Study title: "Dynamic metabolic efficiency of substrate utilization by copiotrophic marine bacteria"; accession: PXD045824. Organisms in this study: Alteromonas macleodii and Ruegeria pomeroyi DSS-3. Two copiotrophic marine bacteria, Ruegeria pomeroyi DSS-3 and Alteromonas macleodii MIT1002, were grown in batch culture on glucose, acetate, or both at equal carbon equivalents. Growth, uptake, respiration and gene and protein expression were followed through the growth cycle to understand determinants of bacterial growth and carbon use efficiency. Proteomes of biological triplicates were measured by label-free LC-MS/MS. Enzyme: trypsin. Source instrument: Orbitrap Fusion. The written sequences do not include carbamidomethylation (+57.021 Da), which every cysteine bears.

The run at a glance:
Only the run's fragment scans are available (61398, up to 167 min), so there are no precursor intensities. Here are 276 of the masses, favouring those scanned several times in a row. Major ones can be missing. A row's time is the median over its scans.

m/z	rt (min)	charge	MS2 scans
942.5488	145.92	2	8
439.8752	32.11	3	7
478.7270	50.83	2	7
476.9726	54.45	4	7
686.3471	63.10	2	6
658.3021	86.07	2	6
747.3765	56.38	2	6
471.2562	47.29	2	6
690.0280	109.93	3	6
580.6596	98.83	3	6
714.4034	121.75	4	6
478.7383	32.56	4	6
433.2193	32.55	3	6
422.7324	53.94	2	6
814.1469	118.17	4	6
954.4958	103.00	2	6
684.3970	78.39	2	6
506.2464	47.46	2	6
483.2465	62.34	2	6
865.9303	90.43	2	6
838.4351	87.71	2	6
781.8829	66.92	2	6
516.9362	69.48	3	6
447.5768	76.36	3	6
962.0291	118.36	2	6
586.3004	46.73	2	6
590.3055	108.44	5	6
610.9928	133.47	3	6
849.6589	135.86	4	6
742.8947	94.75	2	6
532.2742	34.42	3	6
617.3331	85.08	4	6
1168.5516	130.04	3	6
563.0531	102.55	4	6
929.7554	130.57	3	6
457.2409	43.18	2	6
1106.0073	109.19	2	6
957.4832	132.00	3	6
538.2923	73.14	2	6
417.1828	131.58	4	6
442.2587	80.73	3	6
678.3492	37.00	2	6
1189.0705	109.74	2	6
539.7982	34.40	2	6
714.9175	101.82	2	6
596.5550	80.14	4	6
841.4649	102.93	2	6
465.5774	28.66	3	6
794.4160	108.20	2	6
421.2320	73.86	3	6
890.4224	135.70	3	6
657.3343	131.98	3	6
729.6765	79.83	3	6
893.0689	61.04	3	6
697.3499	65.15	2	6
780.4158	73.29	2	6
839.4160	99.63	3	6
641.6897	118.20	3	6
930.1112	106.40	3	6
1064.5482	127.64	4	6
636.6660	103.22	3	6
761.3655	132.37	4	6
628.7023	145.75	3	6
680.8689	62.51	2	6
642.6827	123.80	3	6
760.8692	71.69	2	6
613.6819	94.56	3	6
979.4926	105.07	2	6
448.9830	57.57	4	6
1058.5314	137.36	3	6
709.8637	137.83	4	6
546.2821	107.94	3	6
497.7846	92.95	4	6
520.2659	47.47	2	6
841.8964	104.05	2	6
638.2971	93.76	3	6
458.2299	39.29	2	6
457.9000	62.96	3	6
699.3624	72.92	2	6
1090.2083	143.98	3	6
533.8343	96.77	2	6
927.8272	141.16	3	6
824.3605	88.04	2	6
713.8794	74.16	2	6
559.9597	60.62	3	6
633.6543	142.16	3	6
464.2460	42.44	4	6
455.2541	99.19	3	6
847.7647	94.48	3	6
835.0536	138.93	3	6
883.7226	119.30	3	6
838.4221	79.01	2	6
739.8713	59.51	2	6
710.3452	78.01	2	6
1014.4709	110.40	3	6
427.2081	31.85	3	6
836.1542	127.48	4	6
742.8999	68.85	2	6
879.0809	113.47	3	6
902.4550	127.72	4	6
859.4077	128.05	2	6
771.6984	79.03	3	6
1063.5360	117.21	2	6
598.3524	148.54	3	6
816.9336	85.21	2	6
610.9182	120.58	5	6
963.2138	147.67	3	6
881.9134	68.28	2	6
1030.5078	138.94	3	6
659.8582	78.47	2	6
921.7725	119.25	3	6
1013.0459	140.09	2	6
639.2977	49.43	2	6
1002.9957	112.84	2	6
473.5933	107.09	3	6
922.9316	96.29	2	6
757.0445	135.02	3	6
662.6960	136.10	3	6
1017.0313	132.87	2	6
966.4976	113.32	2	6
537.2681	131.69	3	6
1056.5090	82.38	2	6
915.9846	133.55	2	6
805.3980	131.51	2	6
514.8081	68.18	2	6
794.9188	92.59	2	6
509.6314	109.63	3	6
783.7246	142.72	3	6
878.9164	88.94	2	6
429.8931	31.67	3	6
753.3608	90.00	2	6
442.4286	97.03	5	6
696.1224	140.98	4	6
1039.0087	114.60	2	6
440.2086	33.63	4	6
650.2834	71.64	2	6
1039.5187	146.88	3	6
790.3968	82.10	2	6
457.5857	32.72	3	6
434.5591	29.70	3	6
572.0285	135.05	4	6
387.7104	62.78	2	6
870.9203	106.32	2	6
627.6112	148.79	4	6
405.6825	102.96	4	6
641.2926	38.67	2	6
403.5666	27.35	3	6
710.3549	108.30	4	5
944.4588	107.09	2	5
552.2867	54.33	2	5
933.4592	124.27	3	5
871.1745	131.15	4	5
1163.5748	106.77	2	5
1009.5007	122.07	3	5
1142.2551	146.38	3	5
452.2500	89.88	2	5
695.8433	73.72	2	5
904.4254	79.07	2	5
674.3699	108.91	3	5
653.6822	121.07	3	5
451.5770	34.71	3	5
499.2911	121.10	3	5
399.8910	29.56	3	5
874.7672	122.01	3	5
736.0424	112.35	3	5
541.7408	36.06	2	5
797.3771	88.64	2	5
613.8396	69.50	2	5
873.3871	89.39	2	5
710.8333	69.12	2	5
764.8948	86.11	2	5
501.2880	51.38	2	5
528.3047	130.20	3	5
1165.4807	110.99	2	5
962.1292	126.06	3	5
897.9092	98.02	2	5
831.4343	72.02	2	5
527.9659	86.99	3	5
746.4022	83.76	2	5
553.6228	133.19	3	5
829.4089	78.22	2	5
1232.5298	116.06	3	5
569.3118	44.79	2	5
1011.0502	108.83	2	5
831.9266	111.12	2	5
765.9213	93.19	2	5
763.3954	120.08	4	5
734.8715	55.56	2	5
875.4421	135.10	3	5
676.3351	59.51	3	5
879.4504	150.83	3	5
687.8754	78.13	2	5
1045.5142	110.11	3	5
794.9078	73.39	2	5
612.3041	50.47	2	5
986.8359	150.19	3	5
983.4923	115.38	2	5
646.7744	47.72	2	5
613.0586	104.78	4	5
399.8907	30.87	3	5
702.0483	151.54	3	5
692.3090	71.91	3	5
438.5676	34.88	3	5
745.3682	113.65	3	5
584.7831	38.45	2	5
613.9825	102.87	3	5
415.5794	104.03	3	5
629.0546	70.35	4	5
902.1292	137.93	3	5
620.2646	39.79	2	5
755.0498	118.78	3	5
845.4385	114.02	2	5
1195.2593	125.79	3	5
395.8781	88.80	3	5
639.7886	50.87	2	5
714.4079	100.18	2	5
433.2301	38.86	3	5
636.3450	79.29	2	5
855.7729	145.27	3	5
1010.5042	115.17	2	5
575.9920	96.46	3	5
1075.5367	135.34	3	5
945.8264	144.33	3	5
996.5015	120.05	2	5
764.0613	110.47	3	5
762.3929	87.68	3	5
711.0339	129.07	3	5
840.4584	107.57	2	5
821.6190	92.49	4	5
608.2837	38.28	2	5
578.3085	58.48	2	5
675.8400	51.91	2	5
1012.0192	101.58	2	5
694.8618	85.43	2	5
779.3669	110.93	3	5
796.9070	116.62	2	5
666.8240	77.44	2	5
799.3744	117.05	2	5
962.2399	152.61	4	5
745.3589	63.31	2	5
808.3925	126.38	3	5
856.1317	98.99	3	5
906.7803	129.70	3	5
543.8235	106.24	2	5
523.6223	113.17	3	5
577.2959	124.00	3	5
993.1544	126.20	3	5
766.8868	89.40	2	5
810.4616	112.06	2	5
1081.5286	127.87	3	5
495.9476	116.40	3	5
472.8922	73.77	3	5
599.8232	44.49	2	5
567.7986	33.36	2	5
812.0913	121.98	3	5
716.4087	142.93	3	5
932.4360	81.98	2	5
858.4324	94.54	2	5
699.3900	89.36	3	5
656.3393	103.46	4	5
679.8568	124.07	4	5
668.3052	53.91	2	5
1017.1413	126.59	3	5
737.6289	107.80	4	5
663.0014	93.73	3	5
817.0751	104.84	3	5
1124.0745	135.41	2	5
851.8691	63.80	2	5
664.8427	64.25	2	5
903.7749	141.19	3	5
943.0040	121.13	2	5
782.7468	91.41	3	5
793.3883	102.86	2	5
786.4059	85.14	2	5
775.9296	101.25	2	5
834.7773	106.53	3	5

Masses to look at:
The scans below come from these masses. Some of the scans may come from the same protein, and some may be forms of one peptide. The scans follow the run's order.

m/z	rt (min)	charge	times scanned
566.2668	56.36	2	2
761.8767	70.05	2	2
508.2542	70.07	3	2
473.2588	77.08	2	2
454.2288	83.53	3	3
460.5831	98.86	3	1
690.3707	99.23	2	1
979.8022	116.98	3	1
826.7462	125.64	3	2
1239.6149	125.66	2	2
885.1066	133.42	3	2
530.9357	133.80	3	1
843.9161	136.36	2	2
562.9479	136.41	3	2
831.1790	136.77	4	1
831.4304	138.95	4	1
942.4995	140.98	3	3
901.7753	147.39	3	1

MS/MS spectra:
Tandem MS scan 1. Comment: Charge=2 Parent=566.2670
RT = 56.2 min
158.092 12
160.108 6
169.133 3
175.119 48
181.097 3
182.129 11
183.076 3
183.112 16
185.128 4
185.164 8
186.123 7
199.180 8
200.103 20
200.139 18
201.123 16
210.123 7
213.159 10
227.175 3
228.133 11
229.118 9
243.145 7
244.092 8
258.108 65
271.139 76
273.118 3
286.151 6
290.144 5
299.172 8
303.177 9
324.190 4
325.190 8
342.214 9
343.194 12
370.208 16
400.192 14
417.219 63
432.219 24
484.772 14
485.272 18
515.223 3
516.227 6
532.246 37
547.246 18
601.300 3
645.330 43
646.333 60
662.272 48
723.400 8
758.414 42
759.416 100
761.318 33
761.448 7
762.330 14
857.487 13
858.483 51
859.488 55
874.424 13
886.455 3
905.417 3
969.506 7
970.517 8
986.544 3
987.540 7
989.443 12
Leading candidate: AADLVDDAADR
Probability: 99%
Annotated peaks: 158.092 -> y1-NH3; 175.119 -> y1; 258.108 -> b3; 273.118 -> y2-NH3; 290.144 -> y2; 432.219 -> y4; 547.246 -> y5; 662.272 -> y6; 874.424 -> y8; 989.443 -> y9

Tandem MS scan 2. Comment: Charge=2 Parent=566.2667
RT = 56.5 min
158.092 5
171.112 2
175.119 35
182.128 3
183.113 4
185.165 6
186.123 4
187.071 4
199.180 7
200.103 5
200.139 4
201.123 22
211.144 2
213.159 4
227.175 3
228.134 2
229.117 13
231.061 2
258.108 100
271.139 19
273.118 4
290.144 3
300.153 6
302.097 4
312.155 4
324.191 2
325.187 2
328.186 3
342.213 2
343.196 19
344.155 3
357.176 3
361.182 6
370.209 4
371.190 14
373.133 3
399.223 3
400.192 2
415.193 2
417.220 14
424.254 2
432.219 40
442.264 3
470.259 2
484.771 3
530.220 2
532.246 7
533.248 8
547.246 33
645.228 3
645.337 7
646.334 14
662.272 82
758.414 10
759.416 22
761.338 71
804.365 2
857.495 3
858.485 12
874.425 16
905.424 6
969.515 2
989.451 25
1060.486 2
Same precursor as scan 1 and at about the same time. Shared peaks include that scan's b3, y1, y2, y4, y5, y6, y8 and y9.
Leading candidate: AADLVDDAADR
Probability: 99%
Annotated peaks: 158.092 -> y1-NH3; 175.119 -> y1; 185.165 -> internal LV-CO; 187.071 -> internal AD; 201.123 -> internal DL-CO; 213.159 -> internal LV; 229.117 -> internal DL; 231.061 -> internal DD; 258.108 -> b3; 273.118 -> y2-NH3; 290.144 -> y2; 300.153 -> internal ADL; 302.097 -> internal DDA; 328.186 -> internal DLV; 343.196 -> a4; 344.155 -> y3-NH3; 361.182 -> y3; 371.190 -> b4; 373.133 -> internal DDAA; 399.223 -> internal ADLV; 415.193 -> y4-NH3; 432.219 -> y4; 442.264 -> a5; 470.259 -> b5; 530.220 -> y5-NH3; 547.246 -> y5; 662.272 -> y6; 761.338 -> y7; 874.425 -> y8; 989.451 -> y9; 1060.486 -> y10

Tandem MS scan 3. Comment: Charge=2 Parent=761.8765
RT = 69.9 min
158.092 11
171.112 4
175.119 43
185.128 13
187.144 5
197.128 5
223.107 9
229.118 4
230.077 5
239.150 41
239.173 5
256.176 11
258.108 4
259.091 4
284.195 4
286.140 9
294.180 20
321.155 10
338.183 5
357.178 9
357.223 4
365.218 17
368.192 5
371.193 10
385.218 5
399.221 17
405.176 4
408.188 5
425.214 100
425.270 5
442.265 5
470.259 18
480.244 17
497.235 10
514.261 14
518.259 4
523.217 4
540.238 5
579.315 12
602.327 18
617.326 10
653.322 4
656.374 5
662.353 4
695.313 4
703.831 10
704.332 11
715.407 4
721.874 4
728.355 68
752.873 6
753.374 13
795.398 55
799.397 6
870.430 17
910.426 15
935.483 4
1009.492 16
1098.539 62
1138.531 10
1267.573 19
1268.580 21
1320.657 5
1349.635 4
Leading candidate: VREEVDAALDSYR
Probability: 99%
Annotated peaks: 158.092 -> y1-NH3; 175.119 -> y1; 185.128 -> internal AL; 229.118 -> internal EV; 239.150 -> b2-NH3; 256.176 -> b2; 258.108 -> internal DAA; 259.091 -> internal EE; 286.140 -> internal VDA; 321.155 -> y2-NH3; 338.183 -> y2; 357.178 -> internal VDAA; 357.223 -> a3; 368.192 -> b3-NH3; 371.193 -> internal DAAL; 385.218 -> b3; 408.188 -> y3-NH3; 425.214 -> y3; 497.235 -> b4-NH3; 514.261 -> b4; 523.217 -> y4-NH3; 540.238 -> y4; 653.322 -> y5; 703.831 -> y12-NH3++; 704.332 -> y12-NH3++ isotope; 728.355 -> b6; 752.873 -> precursor-H2O++; 795.398 -> y7; 799.397 -> b7; 870.430 -> b8; 910.426 -> y8; 1009.492 -> y9; 1098.539 -> b10; 1138.531 -> y10; 1267.573 -> y11; 1268.580 -> y11 isotope

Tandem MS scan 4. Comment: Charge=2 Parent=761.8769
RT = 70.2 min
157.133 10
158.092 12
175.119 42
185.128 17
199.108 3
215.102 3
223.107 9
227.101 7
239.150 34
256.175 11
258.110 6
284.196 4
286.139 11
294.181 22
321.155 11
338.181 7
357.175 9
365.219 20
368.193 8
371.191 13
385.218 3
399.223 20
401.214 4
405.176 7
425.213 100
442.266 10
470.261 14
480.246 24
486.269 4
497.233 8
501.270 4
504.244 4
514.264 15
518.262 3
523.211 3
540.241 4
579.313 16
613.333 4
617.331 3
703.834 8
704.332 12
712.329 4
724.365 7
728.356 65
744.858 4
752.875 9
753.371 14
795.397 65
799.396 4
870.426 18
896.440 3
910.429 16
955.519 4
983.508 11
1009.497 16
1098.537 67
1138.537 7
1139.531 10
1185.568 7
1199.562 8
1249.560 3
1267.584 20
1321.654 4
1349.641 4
The same precursor as scan 3 and at about the same time. The peaks in common include scan 3's y2, y3, y4, y7, y8, y9, y10 and y11.
Leading candidate: VREEVDAALDSYR
Probability: 99%
Annotated peaks: 157.133 -> internal AL-CO; 158.092 -> y1-NH3; 175.119 -> y1; 185.128 -> internal AL; 215.102 -> internal VD; 239.150 -> b2-NH3; 256.175 -> b2; 258.110 -> internal DAA; 286.139 -> internal VDA; 321.155 -> y2-NH3; 338.181 -> y2; 357.175 -> internal VDAA; 368.193 -> b3-NH3; 371.191 -> internal DAAL; 385.218 -> b3; 425.213 -> y3; 486.269 -> a4; 497.233 -> b4-NH3; 514.264 -> b4; 523.211 -> y4-NH3; 540.241 -> y4; 613.333 -> b5; 703.834 -> y12-NH3++; 704.332 -> y12-NH3++ isotope; 724.365 -> y6; 728.356 -> b6; 752.875 -> precursor-H2O++; 753.371 -> precursor-NH3++; 795.397 -> y7; 799.396 -> b7; 870.426 -> b8; 910.429 -> y8; 955.519 -> a9; 983.508 -> b9; 1009.497 -> y9; 1098.537 -> b10; 1138.537 -> y10; 1139.531 -> y10 isotope; 1185.568 -> b11; 1249.560 -> y11-H2O; 1267.584 -> y11

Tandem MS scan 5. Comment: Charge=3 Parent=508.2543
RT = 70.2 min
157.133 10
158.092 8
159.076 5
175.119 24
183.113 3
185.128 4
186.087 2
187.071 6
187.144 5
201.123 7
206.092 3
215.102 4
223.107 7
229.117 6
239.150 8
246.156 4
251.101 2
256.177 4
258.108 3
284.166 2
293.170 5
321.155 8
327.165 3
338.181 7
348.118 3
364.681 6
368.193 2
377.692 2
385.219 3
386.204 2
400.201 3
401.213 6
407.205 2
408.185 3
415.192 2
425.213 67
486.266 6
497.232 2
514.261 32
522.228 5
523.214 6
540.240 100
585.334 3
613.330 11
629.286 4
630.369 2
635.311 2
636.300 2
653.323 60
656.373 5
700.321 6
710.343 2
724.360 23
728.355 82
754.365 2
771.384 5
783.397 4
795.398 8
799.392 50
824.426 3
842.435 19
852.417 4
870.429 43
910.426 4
Same neutral mass as scan 4, in a different charge state and at about the same time. Shared peaks include that scan's b8, y1, y2, y3, y4, y6, y7 and y8.
Leading candidate: VREEVDAALDSYR
Probability: 99%
Annotated peaks: 157.133 -> internal AL-CO; 158.092 -> y1-NH3; 159.076 -> internal DA-CO; 175.119 -> y1; 185.128 -> internal AL; 187.071 -> internal DA; 201.123 -> internal EV-CO; 215.102 -> internal VD; 223.107 -> internal SY-CO; 229.117 -> internal EV; 239.150 -> b2-NH3; 251.101 -> internal SY; 256.177 -> b2; 258.108 -> internal DAA; 321.155 -> y2-NH3; 327.165 -> y5++; 338.181 -> y2; 364.681 -> b6++; 368.193 -> b3-NH3; 385.219 -> b3; 400.201 -> b7++; 407.205 -> y3-H2O; 408.185 -> y3-NH3; 415.192 -> internal REE; 425.213 -> y3; 486.266 -> a4; 497.232 -> b4-NH3; 514.261 -> b4; 522.228 -> y4-H2O; 523.214 -> y4-NH3; 540.240 -> y4; 585.334 -> a5; 613.330 -> b5; 635.311 -> y5-H2O; 636.300 -> y5-NH3; 653.323 -> y5; 710.343 -> b6-H2O; 724.360 -> y6; 728.355 -> b6; 795.398 -> y7; 799.392 -> b7; 842.435 -> a8; 852.417 -> b8-H2O; 870.429 -> b8; 910.426 -> y8

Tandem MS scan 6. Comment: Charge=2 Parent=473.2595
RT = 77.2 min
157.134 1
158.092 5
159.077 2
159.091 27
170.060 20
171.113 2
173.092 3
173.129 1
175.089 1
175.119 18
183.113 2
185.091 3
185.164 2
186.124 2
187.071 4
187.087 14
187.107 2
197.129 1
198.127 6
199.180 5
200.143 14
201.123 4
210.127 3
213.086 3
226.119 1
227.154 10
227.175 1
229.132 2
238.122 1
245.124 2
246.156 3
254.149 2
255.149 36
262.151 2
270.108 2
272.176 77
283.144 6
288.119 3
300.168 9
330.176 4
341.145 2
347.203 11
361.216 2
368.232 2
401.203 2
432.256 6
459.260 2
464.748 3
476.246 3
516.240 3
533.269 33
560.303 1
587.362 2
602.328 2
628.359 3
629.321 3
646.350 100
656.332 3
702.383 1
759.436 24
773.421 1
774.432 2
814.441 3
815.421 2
Leading candidate: WIIGETAR
Probability: 99%
Annotated peaks: 158.092 -> y1-NH3; 159.077 -> internal GE-CO; 159.091 -> imm. W; 171.113 -> internal IG; 173.092 -> internal TA; 175.119 -> y1; 187.071 -> internal GE; 199.180 -> internal II-CO; 227.175 -> internal II; 229.132 -> y2-NH3; 246.156 -> y2; 270.108 -> internal GET-H2O; 272.176 -> a2; 288.119 -> internal GET; 300.168 -> b2; 330.176 -> y3-NH3; 347.203 -> y3; 401.203 -> internal IGET; 464.748 -> precursor-NH3++; 476.246 -> y4; 516.240 -> y5-NH3; 533.269 -> y5; 629.321 -> y6-NH3; 646.350 -> y6; 759.436 -> y7

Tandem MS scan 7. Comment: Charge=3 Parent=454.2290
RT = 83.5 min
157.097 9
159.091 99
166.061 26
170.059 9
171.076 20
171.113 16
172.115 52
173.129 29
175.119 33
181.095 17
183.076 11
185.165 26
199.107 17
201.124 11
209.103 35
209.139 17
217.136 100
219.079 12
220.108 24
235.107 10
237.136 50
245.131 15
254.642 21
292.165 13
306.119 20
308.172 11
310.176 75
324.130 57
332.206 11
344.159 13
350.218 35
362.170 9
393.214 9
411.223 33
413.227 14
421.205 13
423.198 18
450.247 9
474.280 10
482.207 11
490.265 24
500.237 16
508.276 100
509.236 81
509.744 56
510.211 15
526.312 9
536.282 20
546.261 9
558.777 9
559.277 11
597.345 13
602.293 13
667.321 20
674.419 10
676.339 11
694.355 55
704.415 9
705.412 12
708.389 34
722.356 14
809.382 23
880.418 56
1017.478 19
Leading candidate: MLVHADWPTYK
Probability: 99%
Annotated peaks: 159.091 -> imm. W; 171.113 -> internal PT-CO; 181.095 -> internal PT-H2O; 199.107 -> internal PT; 209.103 -> internal HA; 209.139 -> internal VH-CO; 217.136 -> a2; 237.136 -> internal VH; 245.131 -> b2; 254.642 -> y4++; 292.165 -> y2-H2O; 308.172 -> internal VHA; 310.176 -> y2; 324.130 -> internal HAD; 344.159 -> internal PTY-H2O; 350.218 -> internal LVH; 362.170 -> internal PTY; 393.214 -> y3-H2O; 411.223 -> y3; 423.198 -> internal VHAD; 490.265 -> y4-H2O; 500.237 -> y8-H2O++; 508.276 -> y4; 510.211 -> internal HADW; 558.777 -> y9++; 559.277 -> y9++ isotope; 667.321 -> b6; 676.339 -> y5-H2O; 694.355 -> y5; 809.382 -> y6; 880.418 -> y7; 1017.478 -> y8

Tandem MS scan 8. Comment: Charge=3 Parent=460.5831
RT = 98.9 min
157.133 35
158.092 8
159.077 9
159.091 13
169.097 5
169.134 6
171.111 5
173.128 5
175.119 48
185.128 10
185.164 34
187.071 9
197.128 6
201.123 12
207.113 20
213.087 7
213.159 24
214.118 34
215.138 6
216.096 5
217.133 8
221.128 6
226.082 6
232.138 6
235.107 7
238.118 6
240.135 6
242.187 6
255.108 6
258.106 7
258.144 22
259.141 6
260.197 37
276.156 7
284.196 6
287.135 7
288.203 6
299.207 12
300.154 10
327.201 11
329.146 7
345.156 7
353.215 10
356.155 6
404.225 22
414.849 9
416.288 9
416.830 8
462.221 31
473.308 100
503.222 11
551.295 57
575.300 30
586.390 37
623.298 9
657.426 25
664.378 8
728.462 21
Leading candidate: FTNASMAAIGGVLK
Probability: 90%
Annotated peaks: 214.118 -> internal GGV; 221.128 -> a2; 242.187 -> y2-H2O; 260.197 -> y2; 287.135 -> internal TNA; 327.201 -> internal IGGV; 345.156 -> b3-H2O; 416.288 -> y4; 473.308 -> y5; 503.222 -> b5-H2O; 586.390 -> y6; 657.426 -> y7; 728.462 -> y8

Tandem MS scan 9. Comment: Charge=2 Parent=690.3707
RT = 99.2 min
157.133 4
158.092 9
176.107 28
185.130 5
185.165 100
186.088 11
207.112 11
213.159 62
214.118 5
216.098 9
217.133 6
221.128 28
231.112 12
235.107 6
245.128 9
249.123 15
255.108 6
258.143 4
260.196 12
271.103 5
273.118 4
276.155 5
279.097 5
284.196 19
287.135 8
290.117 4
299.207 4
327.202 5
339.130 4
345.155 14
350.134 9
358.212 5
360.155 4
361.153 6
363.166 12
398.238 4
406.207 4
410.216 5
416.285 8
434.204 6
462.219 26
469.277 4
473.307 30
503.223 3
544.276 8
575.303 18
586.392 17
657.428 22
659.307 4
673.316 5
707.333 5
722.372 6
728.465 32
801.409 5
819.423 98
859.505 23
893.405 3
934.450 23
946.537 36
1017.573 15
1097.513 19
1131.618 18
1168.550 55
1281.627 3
The same neutral mass as scan 8, at another charge and at about the same time. The peaks in common include that scan's y2, y4, y5, y6, y7 and y8.
Leading candidate: FTNASMAAIGGVLK
Probability: 99%
Annotated peaks: 214.118 -> internal GGV; 221.128 -> a2; 231.112 -> b2-H2O; 249.123 -> b2; 255.108 -> internal NAS-H2O; 260.196 -> y2; 273.118 -> internal NAS; 287.135 -> internal TNA; 290.117 -> internal ASM; 327.202 -> internal IGGV; 345.155 -> b3-H2O; 361.153 -> internal ASMA; 363.166 -> b3; 406.207 -> a4; 416.285 -> y4; 434.204 -> b4; 473.307 -> y5; 503.223 -> b5-H2O; 586.392 -> y6; 657.428 -> y7; 728.465 -> y8; 859.505 -> y9; 946.537 -> y10; 1017.573 -> y11; 1131.618 -> y12
Another precursor seems to contribute: VIAYDPFLGEEK [z=2] - 213.159 -> b2; 276.155 -> y2; 284.196 -> b3; 462.219 -> y4; 575.303 -> y5; 722.372 -> y6; 819.423 -> y7; 934.450 -> y8; 1097.513 -> y9; 1168.550 -> y10; 1281.627 -> y11

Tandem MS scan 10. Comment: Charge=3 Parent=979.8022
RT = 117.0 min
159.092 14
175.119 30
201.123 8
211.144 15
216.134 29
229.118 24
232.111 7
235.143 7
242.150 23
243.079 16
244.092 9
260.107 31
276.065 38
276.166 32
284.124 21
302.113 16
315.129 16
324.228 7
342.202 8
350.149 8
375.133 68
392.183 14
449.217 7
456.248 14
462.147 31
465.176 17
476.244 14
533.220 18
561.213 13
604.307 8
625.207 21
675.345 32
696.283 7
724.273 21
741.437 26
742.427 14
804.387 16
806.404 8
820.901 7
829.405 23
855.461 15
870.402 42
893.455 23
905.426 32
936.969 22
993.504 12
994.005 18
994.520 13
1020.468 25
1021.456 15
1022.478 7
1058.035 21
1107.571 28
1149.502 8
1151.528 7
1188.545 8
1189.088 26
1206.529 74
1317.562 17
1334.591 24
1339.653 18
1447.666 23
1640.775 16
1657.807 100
Leading candidate: VCDWYVELSKPLLQGEDTEAQAETR
Probability: 99%
Annotated peaks: 159.092 -> imm. W; 175.119 -> y1; 201.123 -> internal LS; 211.144 -> internal PL; 216.134 -> internal SK; 229.118 -> internal VE; 232.111 -> a2; 242.150 -> internal LQ; 260.107 -> b2; 276.065 -> internal CD; 276.166 -> y2; 302.113 -> internal DW; 315.129 -> internal QGE; 324.228 -> internal PLL; 342.202 -> internal VEL; 350.149 -> internal WY; 375.133 -> b3; 392.183 -> internal YVE; 449.217 -> internal WYV; 462.147 -> internal CDW; 465.176 -> internal DWY; 476.244 -> y4; 533.220 -> a4; 561.213 -> b4; 604.307 -> y5; 625.207 -> internal CDWY; 675.345 -> y6; 696.283 -> a5; 724.273 -> b5; 804.387 -> y7; 820.901 -> y15-NH3++; 829.405 -> y15++; 893.455 -> y16++; 905.426 -> y8; 936.969 -> y17++; 993.504 -> y18++; 994.005 -> y18++ isotope; 1020.468 -> y9; 1058.035 -> y19++; 1107.571 -> y20++; 1149.502 -> y10; 1189.088 -> y21++; 1206.529 -> y11; 1317.562 -> y12-NH3; 1334.591 -> y12; 1339.653 -> y23++; 1447.666 -> y13; 1640.775 -> y15-NH3; 1657.807 -> y15

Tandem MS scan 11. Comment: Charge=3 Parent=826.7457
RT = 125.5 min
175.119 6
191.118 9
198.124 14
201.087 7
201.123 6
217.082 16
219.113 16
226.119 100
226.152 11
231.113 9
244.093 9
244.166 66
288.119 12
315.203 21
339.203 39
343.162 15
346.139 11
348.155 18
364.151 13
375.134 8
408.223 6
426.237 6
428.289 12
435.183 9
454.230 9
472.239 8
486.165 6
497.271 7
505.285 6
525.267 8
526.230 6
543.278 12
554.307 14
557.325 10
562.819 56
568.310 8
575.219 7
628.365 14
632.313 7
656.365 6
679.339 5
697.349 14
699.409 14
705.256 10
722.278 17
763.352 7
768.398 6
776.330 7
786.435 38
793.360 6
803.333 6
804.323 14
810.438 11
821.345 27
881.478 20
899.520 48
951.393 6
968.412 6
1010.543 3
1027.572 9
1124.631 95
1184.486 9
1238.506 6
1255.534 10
Leading candidate: FAEMNEVFTDAVPQLSAAELAPK
Probability: 99%
Annotated peaks: 191.118 -> a2; 198.124 -> internal PQ-CO; 201.087 -> internal AE; 201.123 -> internal LS; 217.082 -> internal TD; 219.113 -> b2; 226.119 -> internal PQ; 244.093 -> internal NE; 244.166 -> y2; 288.119 -> internal TDA; 315.203 -> y3; 339.203 -> internal PQL; 343.162 -> internal NEV; 346.139 -> internal FTD-H2O; 348.155 -> b3; 364.151 -> internal FTD; 375.134 -> internal EMN; 426.237 -> internal PQLS; 428.289 -> y4; 497.271 -> internal PQLSA; 505.285 -> y10-H2O++; 554.307 -> y11-NH3++; 557.325 -> y5; 562.819 -> y11++; 568.310 -> internal PQLSAA; 575.219 -> b5-H2O; 628.365 -> y6; 699.409 -> y7; 705.256 -> b6-NH3; 722.278 -> b6; 786.435 -> y8; 793.360 -> a7; 803.333 -> b7-H2O; 804.323 -> b7-NH3; 821.345 -> b7; 899.520 -> y9; 951.393 -> b8-NH3; 968.412 -> b8; 1010.543 -> y10-NH3; 1027.572 -> y10; 1124.631 -> y11; 1184.486 -> b10; 1238.506 -> b11-NH3; 1255.534 -> b11

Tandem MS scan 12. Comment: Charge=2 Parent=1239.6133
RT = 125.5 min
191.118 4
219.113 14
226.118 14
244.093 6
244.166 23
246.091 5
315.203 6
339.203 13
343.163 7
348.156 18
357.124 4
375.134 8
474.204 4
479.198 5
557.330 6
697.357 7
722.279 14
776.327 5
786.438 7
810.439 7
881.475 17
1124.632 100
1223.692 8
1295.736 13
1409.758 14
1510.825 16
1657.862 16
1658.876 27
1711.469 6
The same neutral mass as scan 11, at another charge and at about the same time. Shared peaks include scan 11's b2, b3, b6, y2, y3, y5, y8 and y11.
Leading candidate: FAEMNEVFTDAVPQLSAAELAPK
Probability: 99%
Annotated peaks: 191.118 -> a2; 219.113 -> b2; 226.118 -> internal PQ; 244.093 -> internal NE; 244.166 -> y2; 246.091 -> internal MN; 315.203 -> y3; 339.203 -> internal PQL; 343.163 -> internal NEV; 348.156 -> b3; 357.124 -> internal EMN-H2O; 375.134 -> internal EMN; 474.204 -> internal MNEV; 479.198 -> b4; 557.330 -> y5; 722.279 -> b6; 786.438 -> y8; 1124.632 -> y11; 1223.692 -> y12; 1409.758 -> y14; 1510.825 -> y15; 1657.862 -> y16; 1658.876 -> y16 isotope

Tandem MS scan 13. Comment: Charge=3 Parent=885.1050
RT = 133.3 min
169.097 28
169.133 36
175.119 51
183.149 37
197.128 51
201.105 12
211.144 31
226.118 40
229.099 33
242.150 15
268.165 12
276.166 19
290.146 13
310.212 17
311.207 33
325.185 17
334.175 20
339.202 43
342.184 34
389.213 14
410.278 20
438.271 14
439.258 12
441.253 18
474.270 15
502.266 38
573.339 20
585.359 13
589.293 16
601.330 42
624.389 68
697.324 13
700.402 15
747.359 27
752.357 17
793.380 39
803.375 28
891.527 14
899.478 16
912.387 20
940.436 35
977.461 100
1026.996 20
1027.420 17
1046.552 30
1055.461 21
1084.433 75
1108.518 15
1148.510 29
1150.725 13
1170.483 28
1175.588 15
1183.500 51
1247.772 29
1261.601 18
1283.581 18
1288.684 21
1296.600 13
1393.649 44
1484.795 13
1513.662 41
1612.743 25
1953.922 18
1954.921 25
Leading candidate: VPAGLYVPMIVTEIDDHGQAAWDR
Probability: 99%
Annotated peaks: 169.133 -> a2; 175.119 -> y1; 197.128 -> b2; 226.118 -> internal PAG; 242.150 -> internal AGL; 268.165 -> b3; 290.146 -> y2; 325.185 -> b4; 334.175 -> internal GLY; 339.202 -> internal PAGL; 342.184 -> internal PMI; 410.278 -> a5; 438.271 -> b5; 441.253 -> internal VPMI; 502.266 -> internal PAGLY; 573.339 -> a6; 601.330 -> b6; 700.402 -> b7; 803.375 -> y7; 940.436 -> y8; 977.461 -> y17++; 1026.996 -> y18++; 1055.461 -> y9; 1108.518 -> y19++; 1170.483 -> y10; 1283.581 -> y11; 1513.662 -> y13; 1612.743 -> y14; 1953.922 -> y17; 1954.921 -> y17 isotope

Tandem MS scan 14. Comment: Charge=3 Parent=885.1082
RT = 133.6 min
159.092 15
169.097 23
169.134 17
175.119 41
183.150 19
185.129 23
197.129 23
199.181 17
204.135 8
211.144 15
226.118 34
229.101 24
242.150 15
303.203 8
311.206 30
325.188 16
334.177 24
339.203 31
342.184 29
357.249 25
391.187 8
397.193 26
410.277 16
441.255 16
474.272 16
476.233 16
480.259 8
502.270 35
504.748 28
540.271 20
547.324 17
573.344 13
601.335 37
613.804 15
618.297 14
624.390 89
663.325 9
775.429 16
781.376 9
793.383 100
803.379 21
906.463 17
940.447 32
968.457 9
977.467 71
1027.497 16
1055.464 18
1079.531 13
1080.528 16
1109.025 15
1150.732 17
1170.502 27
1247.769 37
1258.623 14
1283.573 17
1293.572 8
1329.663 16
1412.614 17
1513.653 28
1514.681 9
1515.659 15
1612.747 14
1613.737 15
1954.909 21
Same precursor as scan 13 and at about the same time. The peaks in common include that scan's y7, y8, y9, y10, y11, y13, y14 and y17++.
Leading candidate: VPAGLYVPMIVTEIDDHGQAAWDR
Probability: 99%
Annotated peaks: 159.092 -> imm. W; 169.134 -> a2; 175.119 -> y1; 197.129 -> b2; 226.118 -> internal PAG; 242.150 -> internal AGL; 325.188 -> b4; 334.177 -> internal GLY; 339.203 -> internal PAGL; 342.184 -> internal PMI; 441.255 -> internal VPMI; 476.233 -> y3; 502.270 -> internal PAGLY; 601.335 -> b6; 618.297 -> y5; 803.379 -> y7; 940.447 -> y8; 968.457 -> y17-H2O++; 977.467 -> y17++; 1055.464 -> y9; 1080.528 -> b21-H2O++; 1170.502 -> y10; 1283.573 -> y11; 1412.614 -> y12; 1513.653 -> y13; 1612.747 -> y14; 1613.737 -> y14 isotope

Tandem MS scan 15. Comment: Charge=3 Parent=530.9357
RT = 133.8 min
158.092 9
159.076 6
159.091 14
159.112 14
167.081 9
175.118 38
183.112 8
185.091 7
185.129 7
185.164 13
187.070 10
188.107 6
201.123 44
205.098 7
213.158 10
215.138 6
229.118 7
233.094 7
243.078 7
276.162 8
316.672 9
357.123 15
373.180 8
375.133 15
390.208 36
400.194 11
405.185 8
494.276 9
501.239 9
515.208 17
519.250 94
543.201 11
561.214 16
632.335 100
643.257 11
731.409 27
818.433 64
Leading candidate: EMNWVISVIENTR
Probability: 99%
Annotated peaks: 158.092 -> y1-NH3; 159.091 -> imm. W; 175.118 -> y1; 183.112 -> internal IS-H2O; 185.164 -> internal VI-CO; 201.123 -> internal IS; 213.158 -> internal VI; 233.094 -> a2; 243.078 -> b2-H2O; 276.162 -> y2; 316.672 -> y5++; 357.123 -> b3-H2O; 373.180 -> y3-NH3; 375.133 -> b3; 390.208 -> y3; 400.194 -> internal NWV; 501.239 -> y4-H2O; 519.250 -> y4; 543.201 -> b4-H2O; 561.214 -> b4; 632.335 -> y5; 643.257 -> b5-NH3; 731.409 -> y6; 818.433 -> y7

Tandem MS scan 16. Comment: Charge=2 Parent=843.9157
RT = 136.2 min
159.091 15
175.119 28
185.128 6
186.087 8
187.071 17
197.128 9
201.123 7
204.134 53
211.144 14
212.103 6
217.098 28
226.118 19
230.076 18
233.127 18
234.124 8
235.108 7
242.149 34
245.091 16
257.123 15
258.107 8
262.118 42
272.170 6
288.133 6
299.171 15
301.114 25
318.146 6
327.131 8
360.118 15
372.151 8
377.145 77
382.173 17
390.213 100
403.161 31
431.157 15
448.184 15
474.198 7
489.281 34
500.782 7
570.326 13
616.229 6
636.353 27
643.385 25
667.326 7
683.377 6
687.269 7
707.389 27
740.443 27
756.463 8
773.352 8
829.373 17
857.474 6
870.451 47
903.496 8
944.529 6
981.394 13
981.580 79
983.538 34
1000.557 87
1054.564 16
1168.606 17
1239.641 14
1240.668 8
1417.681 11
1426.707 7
Leading candidate: FNDAANALYAFVWGK
Probability: 99%
Annotated peaks: 159.091 -> imm. W; 185.128 -> internal AL; 186.087 -> internal AN; 187.071 -> internal DA; 204.134 -> y2; 230.076 -> internal ND; 234.124 -> a2; 235.108 -> internal YA; 245.091 -> b2-NH3; 257.123 -> internal AAN; 258.107 -> internal DAA; 262.118 -> b2; 299.171 -> internal NAL; 301.114 -> internal NDA; 360.118 -> b3-NH3; 372.151 -> internal NDAA; 377.145 -> b3; 382.173 -> internal YAF; 390.213 -> y3; 431.157 -> b4-NH3; 448.184 -> b4; 489.281 -> y4; 616.229 -> b6-NH3; 636.353 -> y5; 687.269 -> b7-NH3; 707.389 -> y6; 870.451 -> y7; 983.538 -> y8; 1054.564 -> y9; 1168.606 -> y10; 1239.641 -> y11

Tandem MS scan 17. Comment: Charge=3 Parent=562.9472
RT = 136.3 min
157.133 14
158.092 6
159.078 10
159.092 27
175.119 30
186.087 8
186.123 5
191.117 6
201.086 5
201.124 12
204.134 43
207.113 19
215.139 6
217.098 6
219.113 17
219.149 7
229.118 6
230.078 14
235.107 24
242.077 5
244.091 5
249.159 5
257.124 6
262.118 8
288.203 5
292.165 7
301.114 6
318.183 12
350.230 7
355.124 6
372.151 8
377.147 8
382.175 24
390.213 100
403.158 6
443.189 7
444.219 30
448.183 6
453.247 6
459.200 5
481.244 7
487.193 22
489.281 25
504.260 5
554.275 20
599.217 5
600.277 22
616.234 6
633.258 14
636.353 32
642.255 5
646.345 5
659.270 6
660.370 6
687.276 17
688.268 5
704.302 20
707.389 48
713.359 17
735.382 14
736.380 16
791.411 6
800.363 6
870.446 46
The same neutral mass as scan 16, in a different charge state and at about the same time. Shared peaks include that scan's b3, b4, y2, y3, y4, y5, y6 and y7.
Leading candidate: FNDAANALYAFVWGK
Probability: 99%
Annotated peaks: 158.092 -> internal AN-CO; 159.092 -> imm. W; 186.087 -> internal AN; 186.123 -> y2-H2O; 191.117 -> internal AF-CO; 204.134 -> y2; 207.113 -> internal YA-CO; 219.113 -> internal AF; 230.078 -> internal ND; 235.107 -> internal YA; 257.124 -> internal AAN; 262.118 -> b2; 301.114 -> internal NDA; 318.183 -> internal AFV; 372.151 -> internal NDAA; 377.147 -> b3; 382.175 -> internal YAF; 390.213 -> y3; 448.183 -> b4; 481.244 -> internal YAFV; 489.281 -> y4; 504.260 -> internal AFVW; 616.234 -> b6-NH3; 633.258 -> b6; 636.353 -> y5; 687.276 -> b7-NH3; 704.302 -> b7; 707.389 -> y6; 713.359 -> y13++; 800.363 -> b8-NH3; 870.446 -> y7
Another precursor seems to contribute: DAYHLILEAIDSGIYKPGDR [z=4] - 175.119 -> y1; 444.219 -> y4; 487.193 -> b4; 600.277 -> b5; 735.382 -> y6

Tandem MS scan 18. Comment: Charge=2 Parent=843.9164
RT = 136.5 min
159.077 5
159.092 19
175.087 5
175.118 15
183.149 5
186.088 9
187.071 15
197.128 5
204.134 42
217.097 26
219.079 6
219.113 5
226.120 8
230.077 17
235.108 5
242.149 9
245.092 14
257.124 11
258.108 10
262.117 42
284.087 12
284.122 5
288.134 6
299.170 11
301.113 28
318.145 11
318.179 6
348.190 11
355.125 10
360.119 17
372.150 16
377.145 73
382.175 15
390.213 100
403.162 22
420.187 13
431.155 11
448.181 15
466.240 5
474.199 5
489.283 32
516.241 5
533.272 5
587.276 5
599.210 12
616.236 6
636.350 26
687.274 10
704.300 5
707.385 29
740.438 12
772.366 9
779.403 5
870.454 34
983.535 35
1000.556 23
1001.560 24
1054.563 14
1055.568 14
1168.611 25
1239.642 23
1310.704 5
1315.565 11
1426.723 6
Same precursor as scan 16 and at about the same time. Recurring here: scan 16's y4, y5, y6, y7, y8, y9, y10 and y11.
Leading candidate: FNDAANALYAFVWGK
Probability: 99%
Annotated peaks: 159.077 -> internal DA-CO; 159.092 -> imm. W; 186.088 -> internal AN; 187.071 -> internal DA; 204.134 -> y2; 219.113 -> internal AF; 230.077 -> internal ND; 235.108 -> internal YA; 245.092 -> b2-NH3; 257.124 -> internal AAN; 258.108 -> internal DAA; 262.117 -> b2; 299.170 -> internal NAL; 301.113 -> internal NDA; 318.179 -> internal AFV; 348.190 -> internal ALY; 360.119 -> b3-NH3; 372.150 -> internal NDAA; 377.145 -> b3; 382.175 -> internal YAF; 390.213 -> y3; 420.187 -> a4; 431.155 -> b4-NH3; 448.181 -> b4; 489.283 -> y4; 616.236 -> b6-NH3; 636.350 -> y5; 687.274 -> b7-NH3; 704.300 -> b7; 707.385 -> y6; 870.454 -> y7; 983.535 -> y8; 1054.563 -> y9; 1055.568 -> y9 isotope; 1168.611 -> y10; 1239.642 -> y11; 1310.704 -> y12

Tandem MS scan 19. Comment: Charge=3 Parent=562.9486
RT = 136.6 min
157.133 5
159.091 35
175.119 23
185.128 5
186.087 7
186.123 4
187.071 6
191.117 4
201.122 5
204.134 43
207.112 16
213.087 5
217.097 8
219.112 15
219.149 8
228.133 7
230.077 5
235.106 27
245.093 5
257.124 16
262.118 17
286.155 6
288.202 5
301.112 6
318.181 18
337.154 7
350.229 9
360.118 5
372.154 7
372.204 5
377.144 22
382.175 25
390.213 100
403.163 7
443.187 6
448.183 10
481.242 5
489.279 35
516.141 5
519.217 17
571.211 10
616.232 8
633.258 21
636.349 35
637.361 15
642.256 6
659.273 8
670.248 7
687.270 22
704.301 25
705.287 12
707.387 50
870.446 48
The same precursor as scan 17 and at about the same time. Recurring here: scan 17's b6, b7, y2, y3, y4, y5, y6 and y7.
Leading candidate: FNDAANALYAFVWGK
Probability: 99%
Annotated peaks: 157.133 -> internal AL-CO; 159.091 -> imm. W; 185.128 -> internal AL; 186.087 -> internal AN; 186.123 -> y2-H2O; 187.071 -> internal DA; 191.117 -> internal AF-CO; 204.134 -> y2; 207.112 -> internal YA-CO; 219.112 -> internal AF; 230.077 -> internal ND; 235.106 -> internal YA; 245.093 -> b2-NH3; 257.124 -> internal AAN; 262.118 -> b2; 286.155 -> internal VW; 301.112 -> internal NDA; 318.181 -> internal AFV; 360.118 -> b3-NH3; 372.204 -> y3-H2O; 377.144 -> b3; 382.175 -> internal YAF; 390.213 -> y3; 448.183 -> b4; 481.242 -> internal YAFV; 489.279 -> y4; 519.217 -> b5; 616.232 -> b6-NH3; 633.258 -> b6; 636.349 -> y5; 687.270 -> b7-NH3; 704.301 -> b7; 707.387 -> y6; 870.446 -> y7

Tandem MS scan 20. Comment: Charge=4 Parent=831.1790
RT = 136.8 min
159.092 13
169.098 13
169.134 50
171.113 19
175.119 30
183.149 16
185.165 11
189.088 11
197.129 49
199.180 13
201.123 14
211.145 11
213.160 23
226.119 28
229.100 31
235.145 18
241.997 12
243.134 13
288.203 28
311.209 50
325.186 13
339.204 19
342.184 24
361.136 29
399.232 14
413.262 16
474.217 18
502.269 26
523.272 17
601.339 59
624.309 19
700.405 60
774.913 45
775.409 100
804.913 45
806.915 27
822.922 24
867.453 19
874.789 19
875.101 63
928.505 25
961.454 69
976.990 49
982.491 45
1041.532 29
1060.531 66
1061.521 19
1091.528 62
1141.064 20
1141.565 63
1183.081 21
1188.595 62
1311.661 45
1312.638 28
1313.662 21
Against scan 14, this peptide measures about 668.38 Da heavier. The peaks in common include scan 14's b2, b4 and b6. Moved by the same mass, divided by the ion's charge: scan 14's y17++ to 1311.661 (y23++ here).
Leading candidate: VPAGLYVPMIVTEIDDHGQAAWDRNEALIK
Probability: 90%
Annotated peaks: 159.092 -> imm. W; 169.134 -> a2; 197.129 -> b2; 226.119 -> internal PAG; 325.186 -> b4; 339.204 -> internal PAGL; 342.184 -> internal PMI; 502.269 -> internal PAGLY; 601.339 -> b6; 700.405 -> b7; 804.913 -> y14++; 928.505 -> b9; 1091.528 -> y19++; 1141.064 -> y20++; 1188.595 -> y21-H2O++; 1311.661 -> y23++

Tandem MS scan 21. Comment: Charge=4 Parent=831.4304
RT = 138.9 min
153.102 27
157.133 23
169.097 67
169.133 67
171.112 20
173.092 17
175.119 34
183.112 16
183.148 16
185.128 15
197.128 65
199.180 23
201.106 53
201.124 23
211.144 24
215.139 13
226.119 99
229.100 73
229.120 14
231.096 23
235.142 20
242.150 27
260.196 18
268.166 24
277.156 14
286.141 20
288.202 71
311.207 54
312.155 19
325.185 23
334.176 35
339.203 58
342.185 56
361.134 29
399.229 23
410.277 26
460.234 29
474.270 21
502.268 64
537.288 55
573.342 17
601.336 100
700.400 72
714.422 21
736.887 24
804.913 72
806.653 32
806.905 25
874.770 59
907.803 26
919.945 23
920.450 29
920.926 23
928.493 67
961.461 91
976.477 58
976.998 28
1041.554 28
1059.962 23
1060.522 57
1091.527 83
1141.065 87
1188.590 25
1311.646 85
Leading candidate: VPAGLYVPMIVTEIDDHGQAAWDRNEALIK selected as M+1
Probability: 90%
Annotated peaks: 169.133 -> a2; 197.128 -> b2; 226.119 -> internal PAG; 242.150 -> internal AGL; 260.196 -> y2; 268.166 -> b3; 325.185 -> b4; 334.176 -> internal GLY; 339.203 -> internal PAGL; 342.185 -> internal PMI; 502.268 -> internal PAGLY; 573.342 -> a6; 601.336 -> b6; 700.400 -> b7; 804.913 -> y14++; 874.770 -> y23+++; 907.803 -> y24+++; 919.945 -> y16++; 920.450 -> y16++ isotope; 928.493 -> b9; 976.477 -> y17++; 1091.527 -> y19++; 1141.065 -> y20++; 1188.590 -> y21-H2O++; 1311.646 -> y23++

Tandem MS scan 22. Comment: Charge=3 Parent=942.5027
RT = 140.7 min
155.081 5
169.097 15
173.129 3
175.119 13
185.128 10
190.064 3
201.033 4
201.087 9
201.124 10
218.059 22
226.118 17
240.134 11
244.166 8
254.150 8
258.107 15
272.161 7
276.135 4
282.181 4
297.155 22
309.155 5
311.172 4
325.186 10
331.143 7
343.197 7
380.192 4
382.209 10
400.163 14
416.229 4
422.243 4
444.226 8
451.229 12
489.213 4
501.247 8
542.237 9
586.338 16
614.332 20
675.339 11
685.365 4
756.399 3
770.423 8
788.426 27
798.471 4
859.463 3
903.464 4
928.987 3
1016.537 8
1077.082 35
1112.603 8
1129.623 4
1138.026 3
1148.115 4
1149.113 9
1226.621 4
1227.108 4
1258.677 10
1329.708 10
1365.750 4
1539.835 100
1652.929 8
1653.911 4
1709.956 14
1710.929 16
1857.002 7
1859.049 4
Leading candidate: GCISIAAPGAAFGLPLAEIIDIGAEKDR
Probability: 99%
Annotated peaks: 155.081 -> internal PG; 169.097 -> internal AP; 173.129 -> internal IS-CO; 175.119 -> y1; 185.128 -> internal IA; 190.064 -> a2; 201.087 -> internal AE; 201.124 -> internal IS; 218.059 -> b2; 226.118 -> internal APG; 240.134 -> internal AAP; 254.150 -> internal SIA-H2O; 258.107 -> internal GAE; 272.161 -> internal SIA; 276.135 -> internal AFG; 282.181 -> internal PLA; 297.155 -> internal AAPG; 331.143 -> b3; 343.197 -> internal SIAA; 400.163 -> b4-H2O; 444.226 -> internal PGAAF; 501.247 -> internal PGAAFG; 675.339 -> y6; 770.423 -> y14++; 788.426 -> y7; 903.464 -> y8; 1016.537 -> y9; 1077.082 -> y21++; 1112.603 -> y22++; 1129.623 -> y10; 1148.115 -> y23++; 1258.677 -> y11; 1329.708 -> y12; 1539.835 -> y14; 1652.929 -> y15; 1709.956 -> y16; 1857.002 -> y17

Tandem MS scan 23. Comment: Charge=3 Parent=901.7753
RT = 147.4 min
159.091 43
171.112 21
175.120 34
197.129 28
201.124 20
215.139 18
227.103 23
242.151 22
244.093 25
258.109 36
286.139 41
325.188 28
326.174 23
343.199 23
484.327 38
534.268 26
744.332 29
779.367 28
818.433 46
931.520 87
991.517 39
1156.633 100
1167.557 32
Leading candidate: AADLVDDAADREMNWVISVIENTR
Probability: 60%
Alternative assignments: something else (40%)
Annotated peaks: 159.091 -> imm. W; 175.120 -> y1; 258.109 -> b3; 744.332 -> b14++; 818.433 -> y7; 931.520 -> y8

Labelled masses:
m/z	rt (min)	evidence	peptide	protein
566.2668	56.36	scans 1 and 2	AADLVDDAADR	valS
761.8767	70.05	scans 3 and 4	VREEVDAALDSYR	valS
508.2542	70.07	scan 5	VREEVDAALDSYR	valS
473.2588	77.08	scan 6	WIIGETAR	valS
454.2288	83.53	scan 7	MLVHADWPTYK	valS
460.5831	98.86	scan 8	FTNASMAAIGGVLK	valS
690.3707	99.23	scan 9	FTNASMAAIGGVLK	valS
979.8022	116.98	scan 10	VCDWYVELSKPLLQGEDTEAQAETR	valS
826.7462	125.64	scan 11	FAEMNEVFTDAVPQLSAAELAPK	valS
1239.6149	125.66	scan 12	FAEMNEVFTDAVPQLSAAELAPK	valS
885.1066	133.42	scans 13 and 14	VPAGLYVPMIVTEIDDHGQAAWDR	valS
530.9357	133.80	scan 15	EMNWVISVIENTR	valS
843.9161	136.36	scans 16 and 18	FNDAANALYAFVWGK	valS
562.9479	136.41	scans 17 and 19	FNDAANALYAFVWGK	valS
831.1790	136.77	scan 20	VPAGLYVPMIVTEIDDHGQAAWDRNEALIK	valS
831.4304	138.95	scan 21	VPAGLYVPMIVTEIDDHGQAAWDRNEALIK selected as M+1	valS
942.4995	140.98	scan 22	GCISIAAPGAAFGLPLAEIIDIGAEKDR	valS
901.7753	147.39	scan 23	AADLVDDAADREMNWVISVIENTR (uncertain)	valS, if the peptide is right

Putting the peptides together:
- Scans 1, 2, 3, 4, 5, 6, 7, 8, 9, 10, 11, 12, 13, 14, 15, 16, 17, 18, 19, 20, 21 and 22: 12 peptides of Valine--tRNA ligase (valS, Q5LP30). These scans cover residues 686-699, 721-743, 749-809, 844-878, 886-915 and 932-959 of its 1020 residues. Scan 23 may belong here too.